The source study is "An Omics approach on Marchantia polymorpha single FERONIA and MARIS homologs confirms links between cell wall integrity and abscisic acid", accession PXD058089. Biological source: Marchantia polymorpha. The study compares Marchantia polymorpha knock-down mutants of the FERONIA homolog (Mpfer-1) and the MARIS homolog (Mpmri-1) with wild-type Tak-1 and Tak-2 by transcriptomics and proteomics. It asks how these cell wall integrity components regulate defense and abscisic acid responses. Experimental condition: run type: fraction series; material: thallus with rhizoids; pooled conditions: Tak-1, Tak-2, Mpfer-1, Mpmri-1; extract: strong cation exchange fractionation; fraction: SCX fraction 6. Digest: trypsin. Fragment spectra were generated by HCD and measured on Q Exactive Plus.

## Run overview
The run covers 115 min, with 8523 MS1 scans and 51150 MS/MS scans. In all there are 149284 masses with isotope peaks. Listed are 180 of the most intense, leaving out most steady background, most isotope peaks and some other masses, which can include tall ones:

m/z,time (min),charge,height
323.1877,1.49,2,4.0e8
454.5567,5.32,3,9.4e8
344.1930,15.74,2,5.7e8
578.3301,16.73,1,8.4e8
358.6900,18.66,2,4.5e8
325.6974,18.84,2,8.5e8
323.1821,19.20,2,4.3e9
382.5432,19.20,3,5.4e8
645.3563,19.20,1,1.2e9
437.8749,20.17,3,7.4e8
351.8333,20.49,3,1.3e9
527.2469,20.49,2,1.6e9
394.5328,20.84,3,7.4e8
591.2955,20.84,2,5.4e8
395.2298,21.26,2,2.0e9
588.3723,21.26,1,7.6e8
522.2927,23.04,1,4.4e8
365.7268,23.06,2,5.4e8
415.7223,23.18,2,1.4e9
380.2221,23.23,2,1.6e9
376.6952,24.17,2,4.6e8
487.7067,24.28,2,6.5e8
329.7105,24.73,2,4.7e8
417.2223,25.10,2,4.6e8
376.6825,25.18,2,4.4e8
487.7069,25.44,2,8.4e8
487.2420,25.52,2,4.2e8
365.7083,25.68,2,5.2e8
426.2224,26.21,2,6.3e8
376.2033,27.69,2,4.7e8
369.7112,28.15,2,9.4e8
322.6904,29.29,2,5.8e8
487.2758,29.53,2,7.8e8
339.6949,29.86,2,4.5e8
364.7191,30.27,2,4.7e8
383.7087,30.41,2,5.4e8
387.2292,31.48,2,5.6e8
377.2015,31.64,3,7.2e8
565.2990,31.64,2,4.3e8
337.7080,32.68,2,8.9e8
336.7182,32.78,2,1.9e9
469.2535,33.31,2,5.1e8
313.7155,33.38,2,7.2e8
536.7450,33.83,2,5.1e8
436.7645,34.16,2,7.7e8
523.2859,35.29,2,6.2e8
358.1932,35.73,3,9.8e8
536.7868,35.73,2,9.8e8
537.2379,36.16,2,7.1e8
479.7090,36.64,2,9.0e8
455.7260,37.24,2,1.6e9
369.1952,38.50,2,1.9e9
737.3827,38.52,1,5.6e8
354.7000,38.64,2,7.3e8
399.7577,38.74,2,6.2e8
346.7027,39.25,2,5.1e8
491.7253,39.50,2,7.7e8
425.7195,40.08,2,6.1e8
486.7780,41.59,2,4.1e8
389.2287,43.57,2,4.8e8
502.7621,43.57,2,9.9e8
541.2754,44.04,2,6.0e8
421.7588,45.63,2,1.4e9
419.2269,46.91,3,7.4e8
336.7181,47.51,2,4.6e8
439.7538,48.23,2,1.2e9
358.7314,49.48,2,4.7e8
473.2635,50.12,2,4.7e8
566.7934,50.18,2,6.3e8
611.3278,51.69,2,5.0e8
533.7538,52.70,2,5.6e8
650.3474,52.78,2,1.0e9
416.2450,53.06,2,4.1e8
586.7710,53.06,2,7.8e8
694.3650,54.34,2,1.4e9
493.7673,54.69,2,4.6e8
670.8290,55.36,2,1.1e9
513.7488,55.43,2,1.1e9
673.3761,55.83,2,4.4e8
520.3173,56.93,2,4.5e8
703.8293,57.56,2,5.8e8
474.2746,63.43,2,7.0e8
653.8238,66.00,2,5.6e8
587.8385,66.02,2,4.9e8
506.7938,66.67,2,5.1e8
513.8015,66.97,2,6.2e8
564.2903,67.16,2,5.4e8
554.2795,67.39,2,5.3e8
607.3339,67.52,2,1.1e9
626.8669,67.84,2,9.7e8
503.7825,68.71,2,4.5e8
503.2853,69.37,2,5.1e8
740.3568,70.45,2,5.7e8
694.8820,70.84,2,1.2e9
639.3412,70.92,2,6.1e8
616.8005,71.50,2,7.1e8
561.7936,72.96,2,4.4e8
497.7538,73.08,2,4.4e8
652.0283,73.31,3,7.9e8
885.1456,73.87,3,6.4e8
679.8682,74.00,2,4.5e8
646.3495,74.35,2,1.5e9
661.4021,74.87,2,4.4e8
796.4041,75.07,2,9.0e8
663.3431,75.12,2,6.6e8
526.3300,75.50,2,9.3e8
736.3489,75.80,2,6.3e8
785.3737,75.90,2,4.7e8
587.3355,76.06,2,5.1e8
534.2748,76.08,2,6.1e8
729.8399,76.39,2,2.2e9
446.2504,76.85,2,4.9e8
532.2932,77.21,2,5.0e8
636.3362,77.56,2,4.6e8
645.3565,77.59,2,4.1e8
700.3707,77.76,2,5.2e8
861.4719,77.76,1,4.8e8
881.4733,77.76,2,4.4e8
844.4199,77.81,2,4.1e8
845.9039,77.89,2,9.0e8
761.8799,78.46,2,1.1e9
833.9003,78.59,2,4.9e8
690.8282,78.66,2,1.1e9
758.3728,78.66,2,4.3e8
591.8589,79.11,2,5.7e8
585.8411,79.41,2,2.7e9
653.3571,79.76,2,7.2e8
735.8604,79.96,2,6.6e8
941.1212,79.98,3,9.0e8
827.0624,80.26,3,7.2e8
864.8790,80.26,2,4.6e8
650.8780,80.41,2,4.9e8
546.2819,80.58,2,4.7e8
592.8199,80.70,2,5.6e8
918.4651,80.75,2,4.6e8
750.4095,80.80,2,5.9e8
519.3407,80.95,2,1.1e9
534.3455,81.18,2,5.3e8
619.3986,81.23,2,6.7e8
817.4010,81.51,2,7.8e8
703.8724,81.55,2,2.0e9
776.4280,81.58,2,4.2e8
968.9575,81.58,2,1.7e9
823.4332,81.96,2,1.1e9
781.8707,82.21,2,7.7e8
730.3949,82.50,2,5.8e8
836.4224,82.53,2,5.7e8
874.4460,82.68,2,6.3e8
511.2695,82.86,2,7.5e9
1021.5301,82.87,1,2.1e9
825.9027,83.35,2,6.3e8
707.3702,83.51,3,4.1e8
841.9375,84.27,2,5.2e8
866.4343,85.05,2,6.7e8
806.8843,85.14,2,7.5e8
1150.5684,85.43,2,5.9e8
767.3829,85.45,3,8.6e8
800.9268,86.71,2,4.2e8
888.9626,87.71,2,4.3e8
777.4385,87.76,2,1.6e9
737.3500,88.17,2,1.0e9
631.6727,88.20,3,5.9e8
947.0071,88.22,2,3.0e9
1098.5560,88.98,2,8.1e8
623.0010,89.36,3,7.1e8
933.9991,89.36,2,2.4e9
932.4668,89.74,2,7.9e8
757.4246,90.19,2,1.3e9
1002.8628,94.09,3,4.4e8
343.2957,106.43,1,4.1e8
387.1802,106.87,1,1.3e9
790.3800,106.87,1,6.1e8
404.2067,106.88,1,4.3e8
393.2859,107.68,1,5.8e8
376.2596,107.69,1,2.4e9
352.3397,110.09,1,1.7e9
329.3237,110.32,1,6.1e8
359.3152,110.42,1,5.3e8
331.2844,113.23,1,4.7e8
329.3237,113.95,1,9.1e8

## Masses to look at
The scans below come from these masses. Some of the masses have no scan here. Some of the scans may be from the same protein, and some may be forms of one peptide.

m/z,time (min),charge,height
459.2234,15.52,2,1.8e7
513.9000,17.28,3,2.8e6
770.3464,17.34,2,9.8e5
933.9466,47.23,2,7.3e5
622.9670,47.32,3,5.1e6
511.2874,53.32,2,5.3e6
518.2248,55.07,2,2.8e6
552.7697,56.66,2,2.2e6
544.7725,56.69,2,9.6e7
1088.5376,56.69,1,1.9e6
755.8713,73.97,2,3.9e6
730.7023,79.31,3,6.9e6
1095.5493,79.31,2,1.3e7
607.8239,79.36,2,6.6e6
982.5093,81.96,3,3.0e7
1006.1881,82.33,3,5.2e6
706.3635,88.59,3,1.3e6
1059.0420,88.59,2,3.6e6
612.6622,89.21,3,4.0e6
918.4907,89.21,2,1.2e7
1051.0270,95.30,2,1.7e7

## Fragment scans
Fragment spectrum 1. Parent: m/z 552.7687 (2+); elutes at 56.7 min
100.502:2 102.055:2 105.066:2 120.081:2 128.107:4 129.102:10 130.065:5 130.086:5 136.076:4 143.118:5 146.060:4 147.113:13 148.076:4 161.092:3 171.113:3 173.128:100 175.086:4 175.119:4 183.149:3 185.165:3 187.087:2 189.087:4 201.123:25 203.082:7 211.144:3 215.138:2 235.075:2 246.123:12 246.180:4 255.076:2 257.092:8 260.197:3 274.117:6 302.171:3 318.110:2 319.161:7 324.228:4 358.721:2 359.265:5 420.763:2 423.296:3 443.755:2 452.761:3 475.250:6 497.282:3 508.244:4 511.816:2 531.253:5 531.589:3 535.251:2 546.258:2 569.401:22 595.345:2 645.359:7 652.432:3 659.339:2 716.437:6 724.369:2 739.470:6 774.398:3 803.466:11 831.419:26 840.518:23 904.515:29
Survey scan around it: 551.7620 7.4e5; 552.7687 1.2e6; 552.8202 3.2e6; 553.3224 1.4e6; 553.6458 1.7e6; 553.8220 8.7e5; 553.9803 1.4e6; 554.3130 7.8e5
Assignments: 102.055 [immonium E], 129.102 [y1-H2O], 130.086 [y1-NH3], 147.113 [y1], 246.123 [a2], 274.117 [b2], 319.161 [y3], 475.250 [y5], 508.244 [y10-H2O(2+)], 645.359 [y7], 774.398 [y8], 831.419 [y9]
Top hit: AW(ox)GEGLGVGDK, moderate, 75%
Protein: peptidylprolyl isomerase (AXG93_1406s1220, A0A176W0D8), if the peptide is right

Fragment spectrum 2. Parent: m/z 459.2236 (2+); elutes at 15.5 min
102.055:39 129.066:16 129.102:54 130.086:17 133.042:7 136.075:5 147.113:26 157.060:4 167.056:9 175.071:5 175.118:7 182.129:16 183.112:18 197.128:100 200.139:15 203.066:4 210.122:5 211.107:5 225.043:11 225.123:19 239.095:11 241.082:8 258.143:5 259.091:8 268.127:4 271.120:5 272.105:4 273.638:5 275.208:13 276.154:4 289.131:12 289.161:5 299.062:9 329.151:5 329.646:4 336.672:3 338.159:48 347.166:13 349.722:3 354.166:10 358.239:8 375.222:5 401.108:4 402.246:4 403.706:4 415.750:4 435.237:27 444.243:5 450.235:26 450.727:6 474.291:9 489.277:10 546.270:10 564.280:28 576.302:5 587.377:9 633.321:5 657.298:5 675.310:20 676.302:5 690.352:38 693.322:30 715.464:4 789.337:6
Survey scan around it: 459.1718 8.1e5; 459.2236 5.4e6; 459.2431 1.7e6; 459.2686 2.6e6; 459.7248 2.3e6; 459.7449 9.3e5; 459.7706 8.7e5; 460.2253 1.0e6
Assignments: 102.055 [immonium E], 175.118 [y1], 241.082 [b2], 273.638 [y4-H2O(2+)], 354.166 [b3], 403.706 [y6(2+)], 435.237 [y3], 546.270 [y4-H2O], 564.280 [y4]
Top hit: (pyro)-QELEM(ox)LR, moderate, 65%
Protein: Vacuolar protein 8 (Mp_3g15240, A0AAF6B110), if the peptide is right
Another precursor seems to contribute: SDKIVVEK, charge 2, m/z 459.27; its peaks: 147.113 [y1], 203.066 [b2], 276.154 [y2], 375.222 [y3], 444.243 [b4], 474.291 [y4], 587.377 [y5]

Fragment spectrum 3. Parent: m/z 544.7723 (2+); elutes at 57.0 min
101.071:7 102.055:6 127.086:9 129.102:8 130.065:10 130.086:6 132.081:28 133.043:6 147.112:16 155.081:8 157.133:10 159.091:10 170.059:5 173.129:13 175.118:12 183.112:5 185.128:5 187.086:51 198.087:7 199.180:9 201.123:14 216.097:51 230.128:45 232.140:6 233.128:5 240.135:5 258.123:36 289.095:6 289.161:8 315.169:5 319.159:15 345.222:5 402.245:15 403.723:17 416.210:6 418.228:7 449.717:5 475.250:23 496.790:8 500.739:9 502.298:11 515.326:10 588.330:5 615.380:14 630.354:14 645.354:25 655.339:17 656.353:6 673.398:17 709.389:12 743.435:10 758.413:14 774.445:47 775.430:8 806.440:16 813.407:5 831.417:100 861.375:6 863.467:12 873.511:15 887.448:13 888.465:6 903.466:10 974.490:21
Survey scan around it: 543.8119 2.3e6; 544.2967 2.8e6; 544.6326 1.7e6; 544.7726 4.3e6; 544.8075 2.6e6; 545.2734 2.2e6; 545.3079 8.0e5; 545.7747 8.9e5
Assignments: 102.055 [immonium E], 129.102 [y1-H2O], 130.086 [y1-NH3], 147.112 [y1], 159.091 [immonium W], 230.128 [a2], 258.123 [b2], 319.159 [y3], 416.210 [y9(2+)], 418.228 [y4], 475.250 [y5], 500.739 [y10-NH3(2+)], 588.330 [y6], 645.354 [y7], 813.407 [y9-H2O], 831.417 [y9]
Top hit: AWGEGLGVGDK, very strong, 99%
Protein: peptidylprolyl isomerase (AXG93_1406s1220, A0A176W0D8)

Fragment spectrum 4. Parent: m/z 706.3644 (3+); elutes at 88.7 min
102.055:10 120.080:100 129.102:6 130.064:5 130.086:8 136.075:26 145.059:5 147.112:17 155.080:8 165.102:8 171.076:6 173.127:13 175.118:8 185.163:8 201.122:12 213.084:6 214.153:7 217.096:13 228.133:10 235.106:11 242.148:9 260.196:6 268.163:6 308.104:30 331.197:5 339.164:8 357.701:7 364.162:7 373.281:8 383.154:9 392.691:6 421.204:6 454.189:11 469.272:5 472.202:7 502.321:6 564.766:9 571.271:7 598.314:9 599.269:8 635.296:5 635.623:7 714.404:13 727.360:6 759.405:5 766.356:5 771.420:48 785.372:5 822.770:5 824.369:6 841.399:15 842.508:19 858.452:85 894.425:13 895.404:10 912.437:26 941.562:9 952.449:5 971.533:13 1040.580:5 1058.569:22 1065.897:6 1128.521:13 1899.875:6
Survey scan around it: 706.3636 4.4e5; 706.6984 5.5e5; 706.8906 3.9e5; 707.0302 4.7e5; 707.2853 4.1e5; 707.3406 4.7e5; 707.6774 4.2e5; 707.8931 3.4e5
Assignments: 102.055 [immonium E], 120.080 [immonium F], 129.102 [y1-H2O], 130.086 [y1-NH3], 145.059 [internal SG], 147.112 [y1], 155.080 [internal GP], 173.127 [internal SI-CO], 201.122 [internal SI], 213.084 [internal PD], 214.153 [a2], 217.096 [internal FS-H2O], 228.133 [internal LN], 235.106 [internal FS], 242.148 [b2], 260.196 [y2], 339.164 [b3-NH3], 357.701 [y6(2+)], 373.281 [y3], 469.272 [b4], 502.321 [y4], 598.314 [b5], 714.404 [y6], 727.360 [b6], 771.420 [y7], 824.369 [b8-NH3], 841.399 [b8], 858.452 [y8], 894.425 [b9-H2O], 895.404 [b9-NH3], 912.437 [b9], 971.533 [y9], 1058.569 [y10], 1128.521 [b11-H2O]
Top hit: QLNLEEGGAFSISGPDEILK, very strong, 99%
Protein: peptidylprolyl isomerase (AXG93_1406s1220, A0A176W0D8)

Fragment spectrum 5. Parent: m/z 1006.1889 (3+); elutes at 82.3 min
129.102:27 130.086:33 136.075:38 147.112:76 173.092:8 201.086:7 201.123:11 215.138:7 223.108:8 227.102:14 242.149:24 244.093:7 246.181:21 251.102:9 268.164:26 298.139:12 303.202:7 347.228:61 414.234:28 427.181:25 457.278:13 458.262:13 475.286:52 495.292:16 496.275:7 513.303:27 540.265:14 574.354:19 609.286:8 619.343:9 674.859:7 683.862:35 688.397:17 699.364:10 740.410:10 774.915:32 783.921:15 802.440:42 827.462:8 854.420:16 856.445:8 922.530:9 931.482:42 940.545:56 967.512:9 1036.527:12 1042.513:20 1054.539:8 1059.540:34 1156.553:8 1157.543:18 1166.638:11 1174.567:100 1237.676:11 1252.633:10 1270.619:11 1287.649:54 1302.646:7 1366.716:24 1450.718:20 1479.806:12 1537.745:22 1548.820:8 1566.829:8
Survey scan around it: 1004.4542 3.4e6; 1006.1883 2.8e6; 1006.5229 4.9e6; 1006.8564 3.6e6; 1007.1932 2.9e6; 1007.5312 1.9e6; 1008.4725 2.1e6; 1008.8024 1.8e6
Assignments: 129.102 [y1-H2O], 130.086 [y1-NH3], 136.075 [immonium Y], 147.112 [y1], 173.092 [b2], 201.086 [internal EA], 201.123 [internal LS], 215.138 [internal TI], 223.108 [internal SY-CO], 227.102 [internal PE], 242.149 [internal IQ], 244.093 [internal DQ], 246.181 [y2], 251.102 [internal SY], 268.164 [b3-H2O], 298.139 [internal PEA], 347.228 [y3], 414.234 [b4], 427.181 [internal PEAE], 457.278 [y4-H2O], 458.262 [y4-NH3], 475.286 [y4], 495.292 [b5-H2O], 496.275 [b5-NH3], 513.303 [b5], 540.265 [internal PEAEL], 574.354 [y5], 619.343 [b12(2+)], 674.859 [b13-H2O(2+)], 683.862 [b13(2+)], 688.397 [y6], 699.364 [b7], 740.410 [b14(2+)], 774.915 [b15-H2O(2+)], 783.921 [b15(2+)], 802.440 [y7], 827.462 [b8], 856.445 [b16-H2O(2+)], 922.530 [b9-H2O], 931.482 [y8], 940.545 [b9], 1042.513 [y9-NH3], 1059.540 [y9], 1156.553 [y10-H2O], 1157.543 [y10-NH3], 1166.638 [b11], 1174.567 [y10], 1237.676 [b12], 1252.633 [y22(2+)], 1270.619 [y11-NH3], 1287.649 [y11], 1366.716 [b13], 1450.718 [y12], 1479.806 [b14], 1537.745 [y13], 1548.820 [b15-H2O], 1566.829 [b15]
Top hit: ATIQVGEKLPEAELSYLDQENNVQTVK, very strong, 99%
Protein: peptidylprolyl isomerase (AXG93_1406s1220, A0A176W0D8)

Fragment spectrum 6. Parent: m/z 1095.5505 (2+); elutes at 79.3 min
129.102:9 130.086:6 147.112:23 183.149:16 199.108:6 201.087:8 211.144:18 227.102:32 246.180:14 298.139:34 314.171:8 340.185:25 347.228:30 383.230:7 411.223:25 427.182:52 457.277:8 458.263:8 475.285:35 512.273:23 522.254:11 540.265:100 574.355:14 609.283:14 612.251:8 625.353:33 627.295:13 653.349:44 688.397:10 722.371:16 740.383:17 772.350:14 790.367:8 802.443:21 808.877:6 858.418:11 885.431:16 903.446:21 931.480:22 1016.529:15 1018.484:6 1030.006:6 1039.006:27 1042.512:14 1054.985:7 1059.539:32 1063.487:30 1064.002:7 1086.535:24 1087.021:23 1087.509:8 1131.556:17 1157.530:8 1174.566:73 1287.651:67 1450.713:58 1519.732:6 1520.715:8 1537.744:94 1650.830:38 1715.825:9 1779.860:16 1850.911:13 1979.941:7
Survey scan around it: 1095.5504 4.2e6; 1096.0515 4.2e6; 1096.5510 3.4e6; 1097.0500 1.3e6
Compared with scan 5, this peptide measures about 826.46 Da lighter. The peaks in common include that scan's y6, y7, y8, y9, y10, y11, y12 and y13. Shifted by that mass: that scan's b11 to 340.185 (b3 here), b12 to 411.223 (b4 here), b13 to 540.265 (b5 here), b14 to 653.349 (b6 here), b15 to 740.383 (b7 here).
Assignments: 129.102 [y1-H2O], 130.086 [y1-NH3], 147.112 [y1], 183.149 [a2], 199.108 [internal PE-CO], 201.087 [internal EA], 211.144 [b2], 227.102 [internal PE], 246.180 [y2], 298.139 [internal PEA], 314.171 [internal AEL], 340.185 [b3], 347.228 [y3], 383.230 [a4], 411.223 [b4], 427.182 [internal PEAE], 457.277 [y4-H2O], 458.263 [y4-NH3], 475.285 [y4], 512.273 [a5], 522.254 [b5-H2O], 540.265 [b5], 574.355 [y5], 625.353 [a6], 627.295 [internal PEAELS], 653.349 [b6], 688.397 [y6], 722.371 [b7-H2O], 740.383 [b7], 802.443 [y7], 885.431 [b8-H2O], 903.446 [b8], 931.480 [y8], 1016.529 [b9], 1030.006 [y18-H2O(2+)], 1039.006 [y18(2+)], 1042.512 [y9-NH3], 1059.539 [y9], 1086.535 [precursor-H2O(2+)], 1131.556 [b10], 1157.530 [y10-NH3], 1174.566 [y10], 1287.651 [y11], 1450.713 [y12], 1519.732 [y13-H2O], 1520.715 [y13-NH3], 1537.744 [y13], 1650.830 [y14], 1779.860 [y15], 1850.911 [y16], 1979.941 [y17]
Top hit: LPEAELSYLDQENNVQTVK, very strong, 99%
Protein: peptidylprolyl isomerase (AXG93_1406s1220, A0A176W0D8)

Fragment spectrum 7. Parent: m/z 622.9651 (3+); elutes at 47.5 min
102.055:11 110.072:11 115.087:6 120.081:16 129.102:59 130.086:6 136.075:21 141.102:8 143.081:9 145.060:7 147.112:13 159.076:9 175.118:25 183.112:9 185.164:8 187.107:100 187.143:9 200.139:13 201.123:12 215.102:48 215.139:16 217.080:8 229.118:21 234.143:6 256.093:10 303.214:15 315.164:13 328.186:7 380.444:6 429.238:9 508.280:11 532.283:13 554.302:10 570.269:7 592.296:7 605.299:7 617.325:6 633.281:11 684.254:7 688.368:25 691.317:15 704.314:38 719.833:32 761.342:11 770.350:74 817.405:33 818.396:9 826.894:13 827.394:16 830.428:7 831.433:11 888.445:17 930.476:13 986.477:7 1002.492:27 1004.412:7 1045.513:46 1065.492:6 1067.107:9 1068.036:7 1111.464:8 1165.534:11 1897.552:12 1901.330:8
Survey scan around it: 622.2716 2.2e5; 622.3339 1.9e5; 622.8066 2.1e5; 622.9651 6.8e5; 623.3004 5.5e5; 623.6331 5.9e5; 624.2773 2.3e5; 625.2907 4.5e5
Assignments: 102.055 [immonium E], 129.102 [y1-H2O], 130.086 [y1-NH3], 136.075 [immonium Y], 145.060 [internal GS], 147.112 [y1], 159.076 [internal TG], 187.107 [a2], 187.143 [internal IT-CO], 215.102 [b2], 215.139 [internal IT], 217.080 [internal SE], 303.214 [y2], 328.186 [b3], 429.238 [b4], 532.283 [y4], 688.368 [y6], 691.317 [y12(2+)], 719.833 [y13(2+)], 761.342 [y14-H2O(2+)], 770.350 [y14(2+)], 817.405 [y7], 818.396 [y15-NH3(2+)], 826.894 [y15(2+)], 827.394 [y15(2+) 13C], 888.445 [y8], 1002.492 [y9]
Top hit: DVITGSEYNAEGVNDRK, very strong, 99%
Protein: Phosphate-induced protein 1 (AXG93_2374s1100, A0A176WK48)
Another precursor seems to contribute: AKDLLAEAEER, charge 2, m/z 622.83; its peaks: 175.118 [y1], 200.139 [b2], 315.164 [b3], 633.281 [y5], 704.314 [y6], 1045.513 [y9]

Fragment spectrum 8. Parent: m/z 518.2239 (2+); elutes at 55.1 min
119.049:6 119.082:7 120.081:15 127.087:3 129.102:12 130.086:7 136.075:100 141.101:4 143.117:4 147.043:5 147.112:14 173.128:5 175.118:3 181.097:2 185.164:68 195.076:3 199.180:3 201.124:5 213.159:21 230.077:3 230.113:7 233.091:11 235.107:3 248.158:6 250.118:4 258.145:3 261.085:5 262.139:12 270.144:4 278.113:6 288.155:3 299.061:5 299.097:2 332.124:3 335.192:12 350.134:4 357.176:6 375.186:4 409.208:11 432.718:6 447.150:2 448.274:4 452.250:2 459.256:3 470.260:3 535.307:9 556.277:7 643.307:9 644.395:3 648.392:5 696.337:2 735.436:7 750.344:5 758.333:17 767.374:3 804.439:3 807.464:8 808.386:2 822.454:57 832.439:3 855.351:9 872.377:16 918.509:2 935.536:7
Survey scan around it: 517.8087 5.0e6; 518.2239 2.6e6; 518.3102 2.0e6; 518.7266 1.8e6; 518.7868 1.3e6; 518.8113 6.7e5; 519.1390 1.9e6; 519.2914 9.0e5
Assignments: 120.081 [immonium F], 129.102 [y1-H2O], 130.086 [y1-NH3], 136.075 [immonium Y], 147.112 [y1], 250.118 [a2], 261.085 [b2-NH3], 262.139 [y2], 278.113 [b2], 332.124 [internal DSF-H2O], 350.134 [internal DSF], 409.208 [y3], 556.277 [y4], 643.307 [y5], 758.333 [y6], 855.351 [y7-NH3], 872.377 [y7]
Top hit: YNDSFFDK, very strong, 99%
Protein: Beta-carotene isomerase D27-like C-terminal domain-containing protein (AXG93_3457s1220, A0A176W1W2)
Another precursor seems to contribute: VLSSLSISTK, charge 2, m/z 517.81; its peaks: 213.159 [b2], 248.158 [y2], 335.192 [y3], 448.274 [y4], 535.307 [y5], 648.392 [y6], 822.454 [y8], 935.536 [y9]

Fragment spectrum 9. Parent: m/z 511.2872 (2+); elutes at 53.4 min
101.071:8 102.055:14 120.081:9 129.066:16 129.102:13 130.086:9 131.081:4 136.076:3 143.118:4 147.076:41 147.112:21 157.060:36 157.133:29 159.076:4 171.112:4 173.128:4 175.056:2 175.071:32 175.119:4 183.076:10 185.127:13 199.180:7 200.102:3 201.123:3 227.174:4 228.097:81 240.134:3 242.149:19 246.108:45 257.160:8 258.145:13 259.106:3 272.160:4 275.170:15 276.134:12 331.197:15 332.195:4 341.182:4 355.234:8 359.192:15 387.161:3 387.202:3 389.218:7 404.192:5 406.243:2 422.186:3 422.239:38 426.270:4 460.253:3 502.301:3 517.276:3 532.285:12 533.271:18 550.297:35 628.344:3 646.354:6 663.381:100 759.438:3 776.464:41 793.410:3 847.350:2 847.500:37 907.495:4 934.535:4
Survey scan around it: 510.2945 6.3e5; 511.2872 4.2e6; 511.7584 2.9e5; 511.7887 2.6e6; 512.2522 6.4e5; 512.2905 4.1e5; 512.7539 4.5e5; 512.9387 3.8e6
Assignments: 101.071 [immonium Q], 120.081 [immonium F], 129.102 [y1-H2O], 130.086 [y1-NH3], 131.081 [internal SA-CO], 147.076 [a2], 147.112 [y1], 157.060 [b2-H2O], 157.133 [internal AI-CO], 159.076 [internal SA], 175.071 [b2], 185.127 [internal AI], 199.180 [internal II-CO], 227.174 [internal II], 228.097 [b3-H2O], 242.149 [internal IQ], 246.108 [b3], 257.160 [y2-H2O], 258.145 [y2-NH3], 272.160 [internal SAI], 275.170 [y2], 276.134 [internal QF], 331.197 [a4], 332.195 [y5(2+)], 341.182 [b4-H2O], 355.234 [internal IIQ], 359.192 [b4], 389.218 [internal IQF], 404.192 [internal QFQ], 422.239 [y3], 426.270 [internal AIIQ], 502.301 [internal IIQF], 517.276 [internal IQFQ], 532.285 [y4-H2O], 533.271 [y4-NH3], 550.297 [y4], 646.354 [y5-NH3], 663.381 [y5], 759.438 [y6-NH3], 776.464 [y6], 847.500 [y7], 934.535 [y8]
Top hit: SSAIIQFQK, very strong, 99%
Protein: Uncharacterized protein (AXG93_1953s1380, A0A176VQJ2)

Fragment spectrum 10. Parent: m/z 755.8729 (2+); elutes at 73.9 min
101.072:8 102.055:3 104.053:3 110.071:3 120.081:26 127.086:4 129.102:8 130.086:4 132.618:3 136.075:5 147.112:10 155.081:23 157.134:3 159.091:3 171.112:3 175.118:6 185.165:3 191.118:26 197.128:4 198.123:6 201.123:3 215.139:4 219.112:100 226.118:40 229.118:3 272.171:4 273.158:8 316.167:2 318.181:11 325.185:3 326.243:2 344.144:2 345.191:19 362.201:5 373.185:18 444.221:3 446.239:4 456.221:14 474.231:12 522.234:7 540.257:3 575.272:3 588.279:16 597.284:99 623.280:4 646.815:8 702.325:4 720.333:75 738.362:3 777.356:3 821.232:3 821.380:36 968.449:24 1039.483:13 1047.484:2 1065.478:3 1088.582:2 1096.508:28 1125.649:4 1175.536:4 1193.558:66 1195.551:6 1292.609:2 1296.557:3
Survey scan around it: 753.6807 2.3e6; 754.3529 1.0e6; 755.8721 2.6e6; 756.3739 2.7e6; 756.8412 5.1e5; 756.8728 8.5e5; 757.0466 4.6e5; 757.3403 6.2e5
Assignments: 101.072 [immonium Q], 120.081 [immonium F], 127.086 [internal PG-CO], 129.102 [y1-H2O], 130.086 [y1-NH3], 147.112 [y1], 155.081 [internal PG], 171.112 [internal AV], 191.118 [a2], 197.128 [internal VP], 219.112 [b2], 226.118 [internal PGA], 318.181 [b3], 325.185 [internal AVPG], 362.201 [y3], 373.185 [internal PGAF], 474.231 [internal PGAFT], 522.234 [y4], 588.279 [y11-H2O(2+)], 597.284 [y11(2+)], 623.280 [y5], 646.815 [y12(2+)], 702.325 [y6-H2O], 720.333 [y6], 821.380 [y7], 968.449 [y8], 1039.483 [y9], 1096.508 [y10], 1193.558 [y11]
Top hit: FAVPGAFTPTC(cam)SQK, very strong, 99%
Protein: peptidylprolyl isomerase (AXG93_1406s1220, A0A176W0D8)

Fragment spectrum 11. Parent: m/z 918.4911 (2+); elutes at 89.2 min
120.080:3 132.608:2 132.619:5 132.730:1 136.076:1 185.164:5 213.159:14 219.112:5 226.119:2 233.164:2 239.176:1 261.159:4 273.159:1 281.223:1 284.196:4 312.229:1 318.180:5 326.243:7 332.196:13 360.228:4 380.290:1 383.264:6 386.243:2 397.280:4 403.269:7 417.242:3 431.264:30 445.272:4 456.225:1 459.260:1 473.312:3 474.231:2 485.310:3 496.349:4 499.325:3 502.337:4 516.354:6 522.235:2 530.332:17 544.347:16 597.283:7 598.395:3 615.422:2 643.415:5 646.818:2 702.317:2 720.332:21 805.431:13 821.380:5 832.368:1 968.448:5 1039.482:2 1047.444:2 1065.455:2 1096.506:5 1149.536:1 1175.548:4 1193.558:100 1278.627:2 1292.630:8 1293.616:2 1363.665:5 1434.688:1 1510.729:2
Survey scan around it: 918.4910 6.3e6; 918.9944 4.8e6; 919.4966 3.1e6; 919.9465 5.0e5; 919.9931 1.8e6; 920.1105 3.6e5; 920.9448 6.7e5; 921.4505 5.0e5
Against scan 10, the neutral mass is about 325.24 Da heavier. Recurring here: that scan's y6, y7, y8, y9, y10, y11, y11(2+) and y12(2+). Shifted by that mass: that scan's b2 to 544.347 (b5 here), b3 to 643.415 (b6 here).
Assignments: 120.080 [immonium F], 185.164 [a2], 213.159 [b2], 219.112 [internal FA], 226.119 [internal PGA], 233.164 [internal LF-CO], 261.159 [internal LF], 318.180 [internal FAV], 326.243 [b3], 332.196 [internal LFA], 360.228 [internal VLF], 431.264 [internal VLFA], 473.312 [b4], 474.231 [internal PGAFT], 516.354 [a5], 522.235 [y4], 544.347 [b5], 597.283 [y11(2+)], 615.422 [a6], 643.415 [b6], 646.818 [y12(2+)], 702.317 [y6-H2O], 720.332 [y6], 821.380 [y7], 968.448 [y8], 1039.482 [y9], 1096.506 [y10], 1175.548 [y11-H2O], 1193.558 [y11], 1292.630 [y12], 1363.665 [y13], 1510.729 [y14]
Top hit: IVLFAVPGAFTPTC(cam)SQK, very strong, 99%
Protein: peptidylprolyl isomerase (AXG93_1406s1220, A0A176W0D8)

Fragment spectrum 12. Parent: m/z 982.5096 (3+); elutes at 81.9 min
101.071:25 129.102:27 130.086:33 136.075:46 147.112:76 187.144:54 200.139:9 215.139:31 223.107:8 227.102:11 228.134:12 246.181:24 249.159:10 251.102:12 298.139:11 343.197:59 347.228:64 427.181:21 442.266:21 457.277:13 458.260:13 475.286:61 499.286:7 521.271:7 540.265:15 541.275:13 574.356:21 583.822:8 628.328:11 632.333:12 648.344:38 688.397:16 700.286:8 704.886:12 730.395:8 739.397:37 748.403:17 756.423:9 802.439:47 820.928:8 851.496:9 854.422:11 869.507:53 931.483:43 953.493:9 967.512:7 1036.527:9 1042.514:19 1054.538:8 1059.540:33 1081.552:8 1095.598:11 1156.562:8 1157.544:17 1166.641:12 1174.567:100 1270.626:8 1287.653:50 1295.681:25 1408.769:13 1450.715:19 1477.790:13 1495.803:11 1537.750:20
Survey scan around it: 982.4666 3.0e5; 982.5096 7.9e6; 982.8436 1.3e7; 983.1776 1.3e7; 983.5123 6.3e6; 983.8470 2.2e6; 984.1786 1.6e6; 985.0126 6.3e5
Relative to scan 5, this peptide measures about 71.04 Da lighter. Recurring here: scan 5's y6, y7, y8, y9, y10, y11, y12 and y13. Moved by the same mass: scan 5's b4 to 343.197 (b3 here), b5 to 442.266 (b4 here), b7 to 628.328 (b6 here), b8 to 756.423 (b7 here), b9 to 869.507 (b8 here).
Assignments: 101.071 [immonium Q], 129.102 [y1-H2O], 130.086 [y1-NH3], 136.075 [immonium Y], 147.112 [y1], 187.144 [a2], 200.139 [internal QV-CO], 215.139 [b2], 223.107 [internal SY-CO], 227.102 [internal PE], 228.134 [internal QV], 246.181 [y2], 251.102 [internal SY], 298.139 [internal PEA], 343.197 [b3], 347.228 [y3], 427.181 [internal PEAE], 442.266 [b4], 457.277 [y4-H2O], 458.260 [y4-NH3], 475.286 [y4], 499.286 [b5], 521.271 [y9-H2O(2+)], 540.265 [internal PEAEL], 574.356 [y5], 583.822 [b11(2+)], 628.328 [b6], 648.344 [b12(2+)], 688.397 [y6], 704.886 [b13(2+)], 739.397 [b7-NH3], 748.403 [b14(2+)], 756.423 [b7], 802.439 [y7], 820.928 [b15-H2O(2+)], 851.496 [b8-H2O], 869.507 [b8], 931.483 [y8], 1042.514 [y9-NH3], 1059.540 [y9], 1095.598 [b10], 1156.562 [y10-H2O], 1157.544 [y10-NH3], 1166.641 [b11], 1174.567 [y10], 1270.626 [y11-NH3], 1287.653 [y11], 1295.681 [b12], 1408.769 [b13], 1450.715 [y12], 1477.790 [b14-H2O], 1495.803 [b14], 1537.750 [y13]
Top hit: TIQVGEKLPEAELSYLDQENNVQTVK, very strong, 99%
Protein: peptidylprolyl isomerase (AXG93_1406s1220, A0A176W0D8)

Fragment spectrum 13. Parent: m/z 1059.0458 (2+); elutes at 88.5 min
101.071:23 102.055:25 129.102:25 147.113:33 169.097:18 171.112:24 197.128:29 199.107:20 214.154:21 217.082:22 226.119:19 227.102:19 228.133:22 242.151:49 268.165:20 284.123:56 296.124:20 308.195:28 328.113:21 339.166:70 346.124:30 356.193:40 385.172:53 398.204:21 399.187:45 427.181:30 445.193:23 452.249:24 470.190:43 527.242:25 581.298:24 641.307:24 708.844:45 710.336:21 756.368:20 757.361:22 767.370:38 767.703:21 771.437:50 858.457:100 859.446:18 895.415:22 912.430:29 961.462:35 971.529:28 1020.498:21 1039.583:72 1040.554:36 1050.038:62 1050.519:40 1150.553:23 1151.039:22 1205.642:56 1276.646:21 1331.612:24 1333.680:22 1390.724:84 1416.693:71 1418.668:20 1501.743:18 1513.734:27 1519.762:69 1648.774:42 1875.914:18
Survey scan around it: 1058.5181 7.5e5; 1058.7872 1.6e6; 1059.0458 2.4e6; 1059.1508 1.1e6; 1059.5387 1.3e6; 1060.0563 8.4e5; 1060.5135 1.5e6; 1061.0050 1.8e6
The same neutral mass as scan 4, in a different charge state and at about the same time. Shared peaks include scan 4's b2, b9, y1, y7, y8 and y9.
Assignments: 101.071 [a1], 102.055 [immonium E], 129.102 [y1-H2O], 147.113 [y1], 214.154 [a2], 228.133 [internal LN], 242.151 [b2], 339.166 [b3-NH3], 356.193 [b3], 452.249 [b4-NH3], 581.298 [b5-NH3], 710.336 [b6-NH3], 767.370 [b7-NH3], 771.437 [y7], 858.457 [y8], 895.415 [b9-NH3], 912.430 [b9], 971.529 [y9], 1040.554 [y10-H2O], 1050.038 [precursor-H2O(2+)], 1050.519 [precursor-NH3(2+)], 1205.642 [y11], 1333.680 [y13], 1390.724 [y14], 1501.743 [y15-H2O], 1519.762 [y15], 1648.774 [y16], 1875.914 [y18]
Top hit: QLNLEEGGAFSISGPDEILK, very strong, 99%
Protein: peptidylprolyl isomerase (AXG93_1406s1220, A0A176W0D8)

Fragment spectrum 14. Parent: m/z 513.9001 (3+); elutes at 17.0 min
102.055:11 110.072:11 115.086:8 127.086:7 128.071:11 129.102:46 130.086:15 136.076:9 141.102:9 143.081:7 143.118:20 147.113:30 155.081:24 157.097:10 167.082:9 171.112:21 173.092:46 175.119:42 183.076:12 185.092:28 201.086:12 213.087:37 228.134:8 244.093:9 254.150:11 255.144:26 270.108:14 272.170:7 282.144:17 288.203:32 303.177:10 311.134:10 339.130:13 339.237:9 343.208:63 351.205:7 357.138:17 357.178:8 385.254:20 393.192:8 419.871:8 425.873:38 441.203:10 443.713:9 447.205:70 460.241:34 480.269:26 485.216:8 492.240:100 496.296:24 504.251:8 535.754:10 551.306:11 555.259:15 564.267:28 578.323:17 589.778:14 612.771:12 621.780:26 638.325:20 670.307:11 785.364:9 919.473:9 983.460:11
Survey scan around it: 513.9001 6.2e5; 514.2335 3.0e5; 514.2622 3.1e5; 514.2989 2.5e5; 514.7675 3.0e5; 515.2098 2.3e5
Assignments: 102.055 [a1], 110.072 [immonium H], 173.092 [a2], 175.119 [y1], 183.076 [b2-H2O], 201.086 [b2], 270.108 [internal PDG], 343.208 [y3], 357.138 [internal PDGS], 393.192 [y7(2+)], 443.713 [y8(2+)], 447.205 [y13(3+)], 460.241 [y9-CH4SO(2+)], 480.269 [y4], 492.240 [y9(2+)], 535.754 [y10(2+)], 551.306 [y5], 555.259 [y11-H2O(2+)], 564.267 [y11(2+)], 589.778 [y12-CH4SO(2+)], 612.771 [y12-H2O(2+)], 621.780 [y12(2+)], 638.325 [y6], 670.307 [y13(2+)], 785.364 [y7], 919.473 [y9-CH4SO], 983.460 [y9]
Top hit: EAPDGSPTM(ox)SAHPAR, very strong, 99%
Protein: Nucleolar protein 10 (MARPO_0081s0079, A0A2R6WKJ1)

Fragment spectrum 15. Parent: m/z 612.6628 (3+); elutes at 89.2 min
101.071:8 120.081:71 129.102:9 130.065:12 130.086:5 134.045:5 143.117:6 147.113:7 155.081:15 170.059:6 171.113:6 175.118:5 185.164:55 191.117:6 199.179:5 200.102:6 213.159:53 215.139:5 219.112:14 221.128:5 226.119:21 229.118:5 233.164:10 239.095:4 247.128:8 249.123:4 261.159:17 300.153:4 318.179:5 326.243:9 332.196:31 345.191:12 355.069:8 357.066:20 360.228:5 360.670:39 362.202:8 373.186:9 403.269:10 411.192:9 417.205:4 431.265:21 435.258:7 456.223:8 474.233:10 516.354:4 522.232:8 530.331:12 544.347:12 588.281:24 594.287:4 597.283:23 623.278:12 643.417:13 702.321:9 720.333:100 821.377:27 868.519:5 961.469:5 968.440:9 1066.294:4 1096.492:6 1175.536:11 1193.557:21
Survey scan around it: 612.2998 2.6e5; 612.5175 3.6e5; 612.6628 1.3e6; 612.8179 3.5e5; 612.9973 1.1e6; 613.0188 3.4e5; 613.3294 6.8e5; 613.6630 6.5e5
The same neutral mass as scan 11, at another charge and at about the same time. The peaks in common include scan 11's b6, y4, y6, y7, y8, y10, y11 and y11(2+).
Assignments: 101.071 [immonium Q], 120.081 [immonium F], 129.102 [y1-H2O], 130.086 [y1-NH3], 143.117 [internal AV-CO], 147.113 [y1], 155.081 [internal PG], 171.113 [internal AV], 185.164 [a2], 191.117 [internal FA-CO], 213.159 [b2], 219.112 [internal FA], 221.128 [internal FT-CO], 226.119 [internal PGA], 233.164 [internal LF-CO], 249.123 [internal FT], 261.159 [internal LF], 300.153 [internal TPT], 318.179 [internal FAV], 326.243 [b3], 332.196 [internal LFA], 360.228 [internal VLF], 360.670 [y6(2+)], 362.202 [y3], 373.186 [internal PGAF], 411.192 [y7(2+)], 431.265 [internal VLFA], 474.233 [internal PGAFT], 516.354 [a5], 522.232 [y4], 544.347 [b5], 588.281 [y11-H2O(2+)], 597.283 [y11(2+)], 623.278 [y5], 643.417 [b6], 702.321 [y6-H2O], 720.333 [y6], 821.377 [y7], 868.519 [b9], 968.440 [y8], 1096.492 [y10], 1175.536 [y11-H2O], 1193.557 [y11]
Top hit: IVLFAVPGAFTPTC(cam)SQK, very strong, 99%
Protein: peptidylprolyl isomerase (AXG93_1406s1220, A0A176W0D8)

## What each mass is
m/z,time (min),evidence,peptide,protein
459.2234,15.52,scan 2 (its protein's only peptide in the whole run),(pyro)-QELEM(ox)LR (uncertain),"Vacuolar protein 8 (A0AAF6B110), if the peptide is right (rests on one peptide)"
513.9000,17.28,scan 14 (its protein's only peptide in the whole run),EAPDGSPTM(ox)SAHPAR,Nucleolar protein 10 (A0A2R6WKJ1) (rests on one peptide)
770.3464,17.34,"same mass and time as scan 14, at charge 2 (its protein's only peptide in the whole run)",EAPDGSPTM(ox)SAHPAR,Nucleolar protein 10 (A0A2R6WKJ1) (rests on one peptide)
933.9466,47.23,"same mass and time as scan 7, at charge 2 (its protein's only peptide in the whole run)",DVITGSEYNAEGVNDRK,Phosphate-induced protein 1 (A0A176WK48) (rests on one peptide)
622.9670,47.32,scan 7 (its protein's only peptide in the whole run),DVITGSEYNAEGVNDRK,Phosphate-induced protein 1 (A0A176WK48) (rests on one peptide)
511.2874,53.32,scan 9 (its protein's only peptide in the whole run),SSAIIQFQK,Uncharacterized protein (A0A176VQJ2) (rests on one peptide)
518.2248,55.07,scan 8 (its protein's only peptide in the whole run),YNDSFFDK,Beta-carotene isomerase D27-like C-terminal domain-containing protein (A0A176W1W2) (rests on one peptide)
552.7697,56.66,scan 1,AW(ox)GEGLGVGDK (uncertain),"peptidylprolyl isomerase (A0A176W0D8), if the peptide is right"
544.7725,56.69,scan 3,AWGEGLGVGDK,peptidylprolyl isomerase (A0A176W0D8)
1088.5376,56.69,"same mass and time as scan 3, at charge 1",AWGEGLGVGDK,peptidylprolyl isomerase (A0A176W0D8)
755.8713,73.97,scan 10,FAVPGAFTPTC(cam)SQK,peptidylprolyl isomerase (A0A176W0D8)
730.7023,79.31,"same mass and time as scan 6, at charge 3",LPEAELSYLDQENNVQTVK,peptidylprolyl isomerase (A0A176W0D8)
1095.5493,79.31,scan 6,LPEAELSYLDQENNVQTVK,peptidylprolyl isomerase (A0A176W0D8)
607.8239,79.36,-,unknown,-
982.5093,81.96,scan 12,TIQVGEKLPEAELSYLDQENNVQTVK,peptidylprolyl isomerase (A0A176W0D8)
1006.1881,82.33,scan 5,ATIQVGEKLPEAELSYLDQENNVQTVK,peptidylprolyl isomerase (A0A176W0D8)
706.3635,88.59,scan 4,QLNLEEGGAFSISGPDEILK,peptidylprolyl isomerase (A0A176W0D8)
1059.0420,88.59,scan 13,QLNLEEGGAFSISGPDEILK,peptidylprolyl isomerase (A0A176W0D8)
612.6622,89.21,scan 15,IVLFAVPGAFTPTC(cam)SQK,peptidylprolyl isomerase (A0A176W0D8)
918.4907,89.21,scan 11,IVLFAVPGAFTPTC(cam)SQK,peptidylprolyl isomerase (A0A176W0D8)
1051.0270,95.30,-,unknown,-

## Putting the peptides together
- Scans 3, 4, 5, 6, 10, 11, 12, 13 and 15: 7 peptides of peptidylprolyl isomerase (AXG93_1406s1220, A0A176W0D8). These scans cover residues 149-175, 185-201, 234-244 and 290-309 of its 427 residues. Scan 1 may belong here too.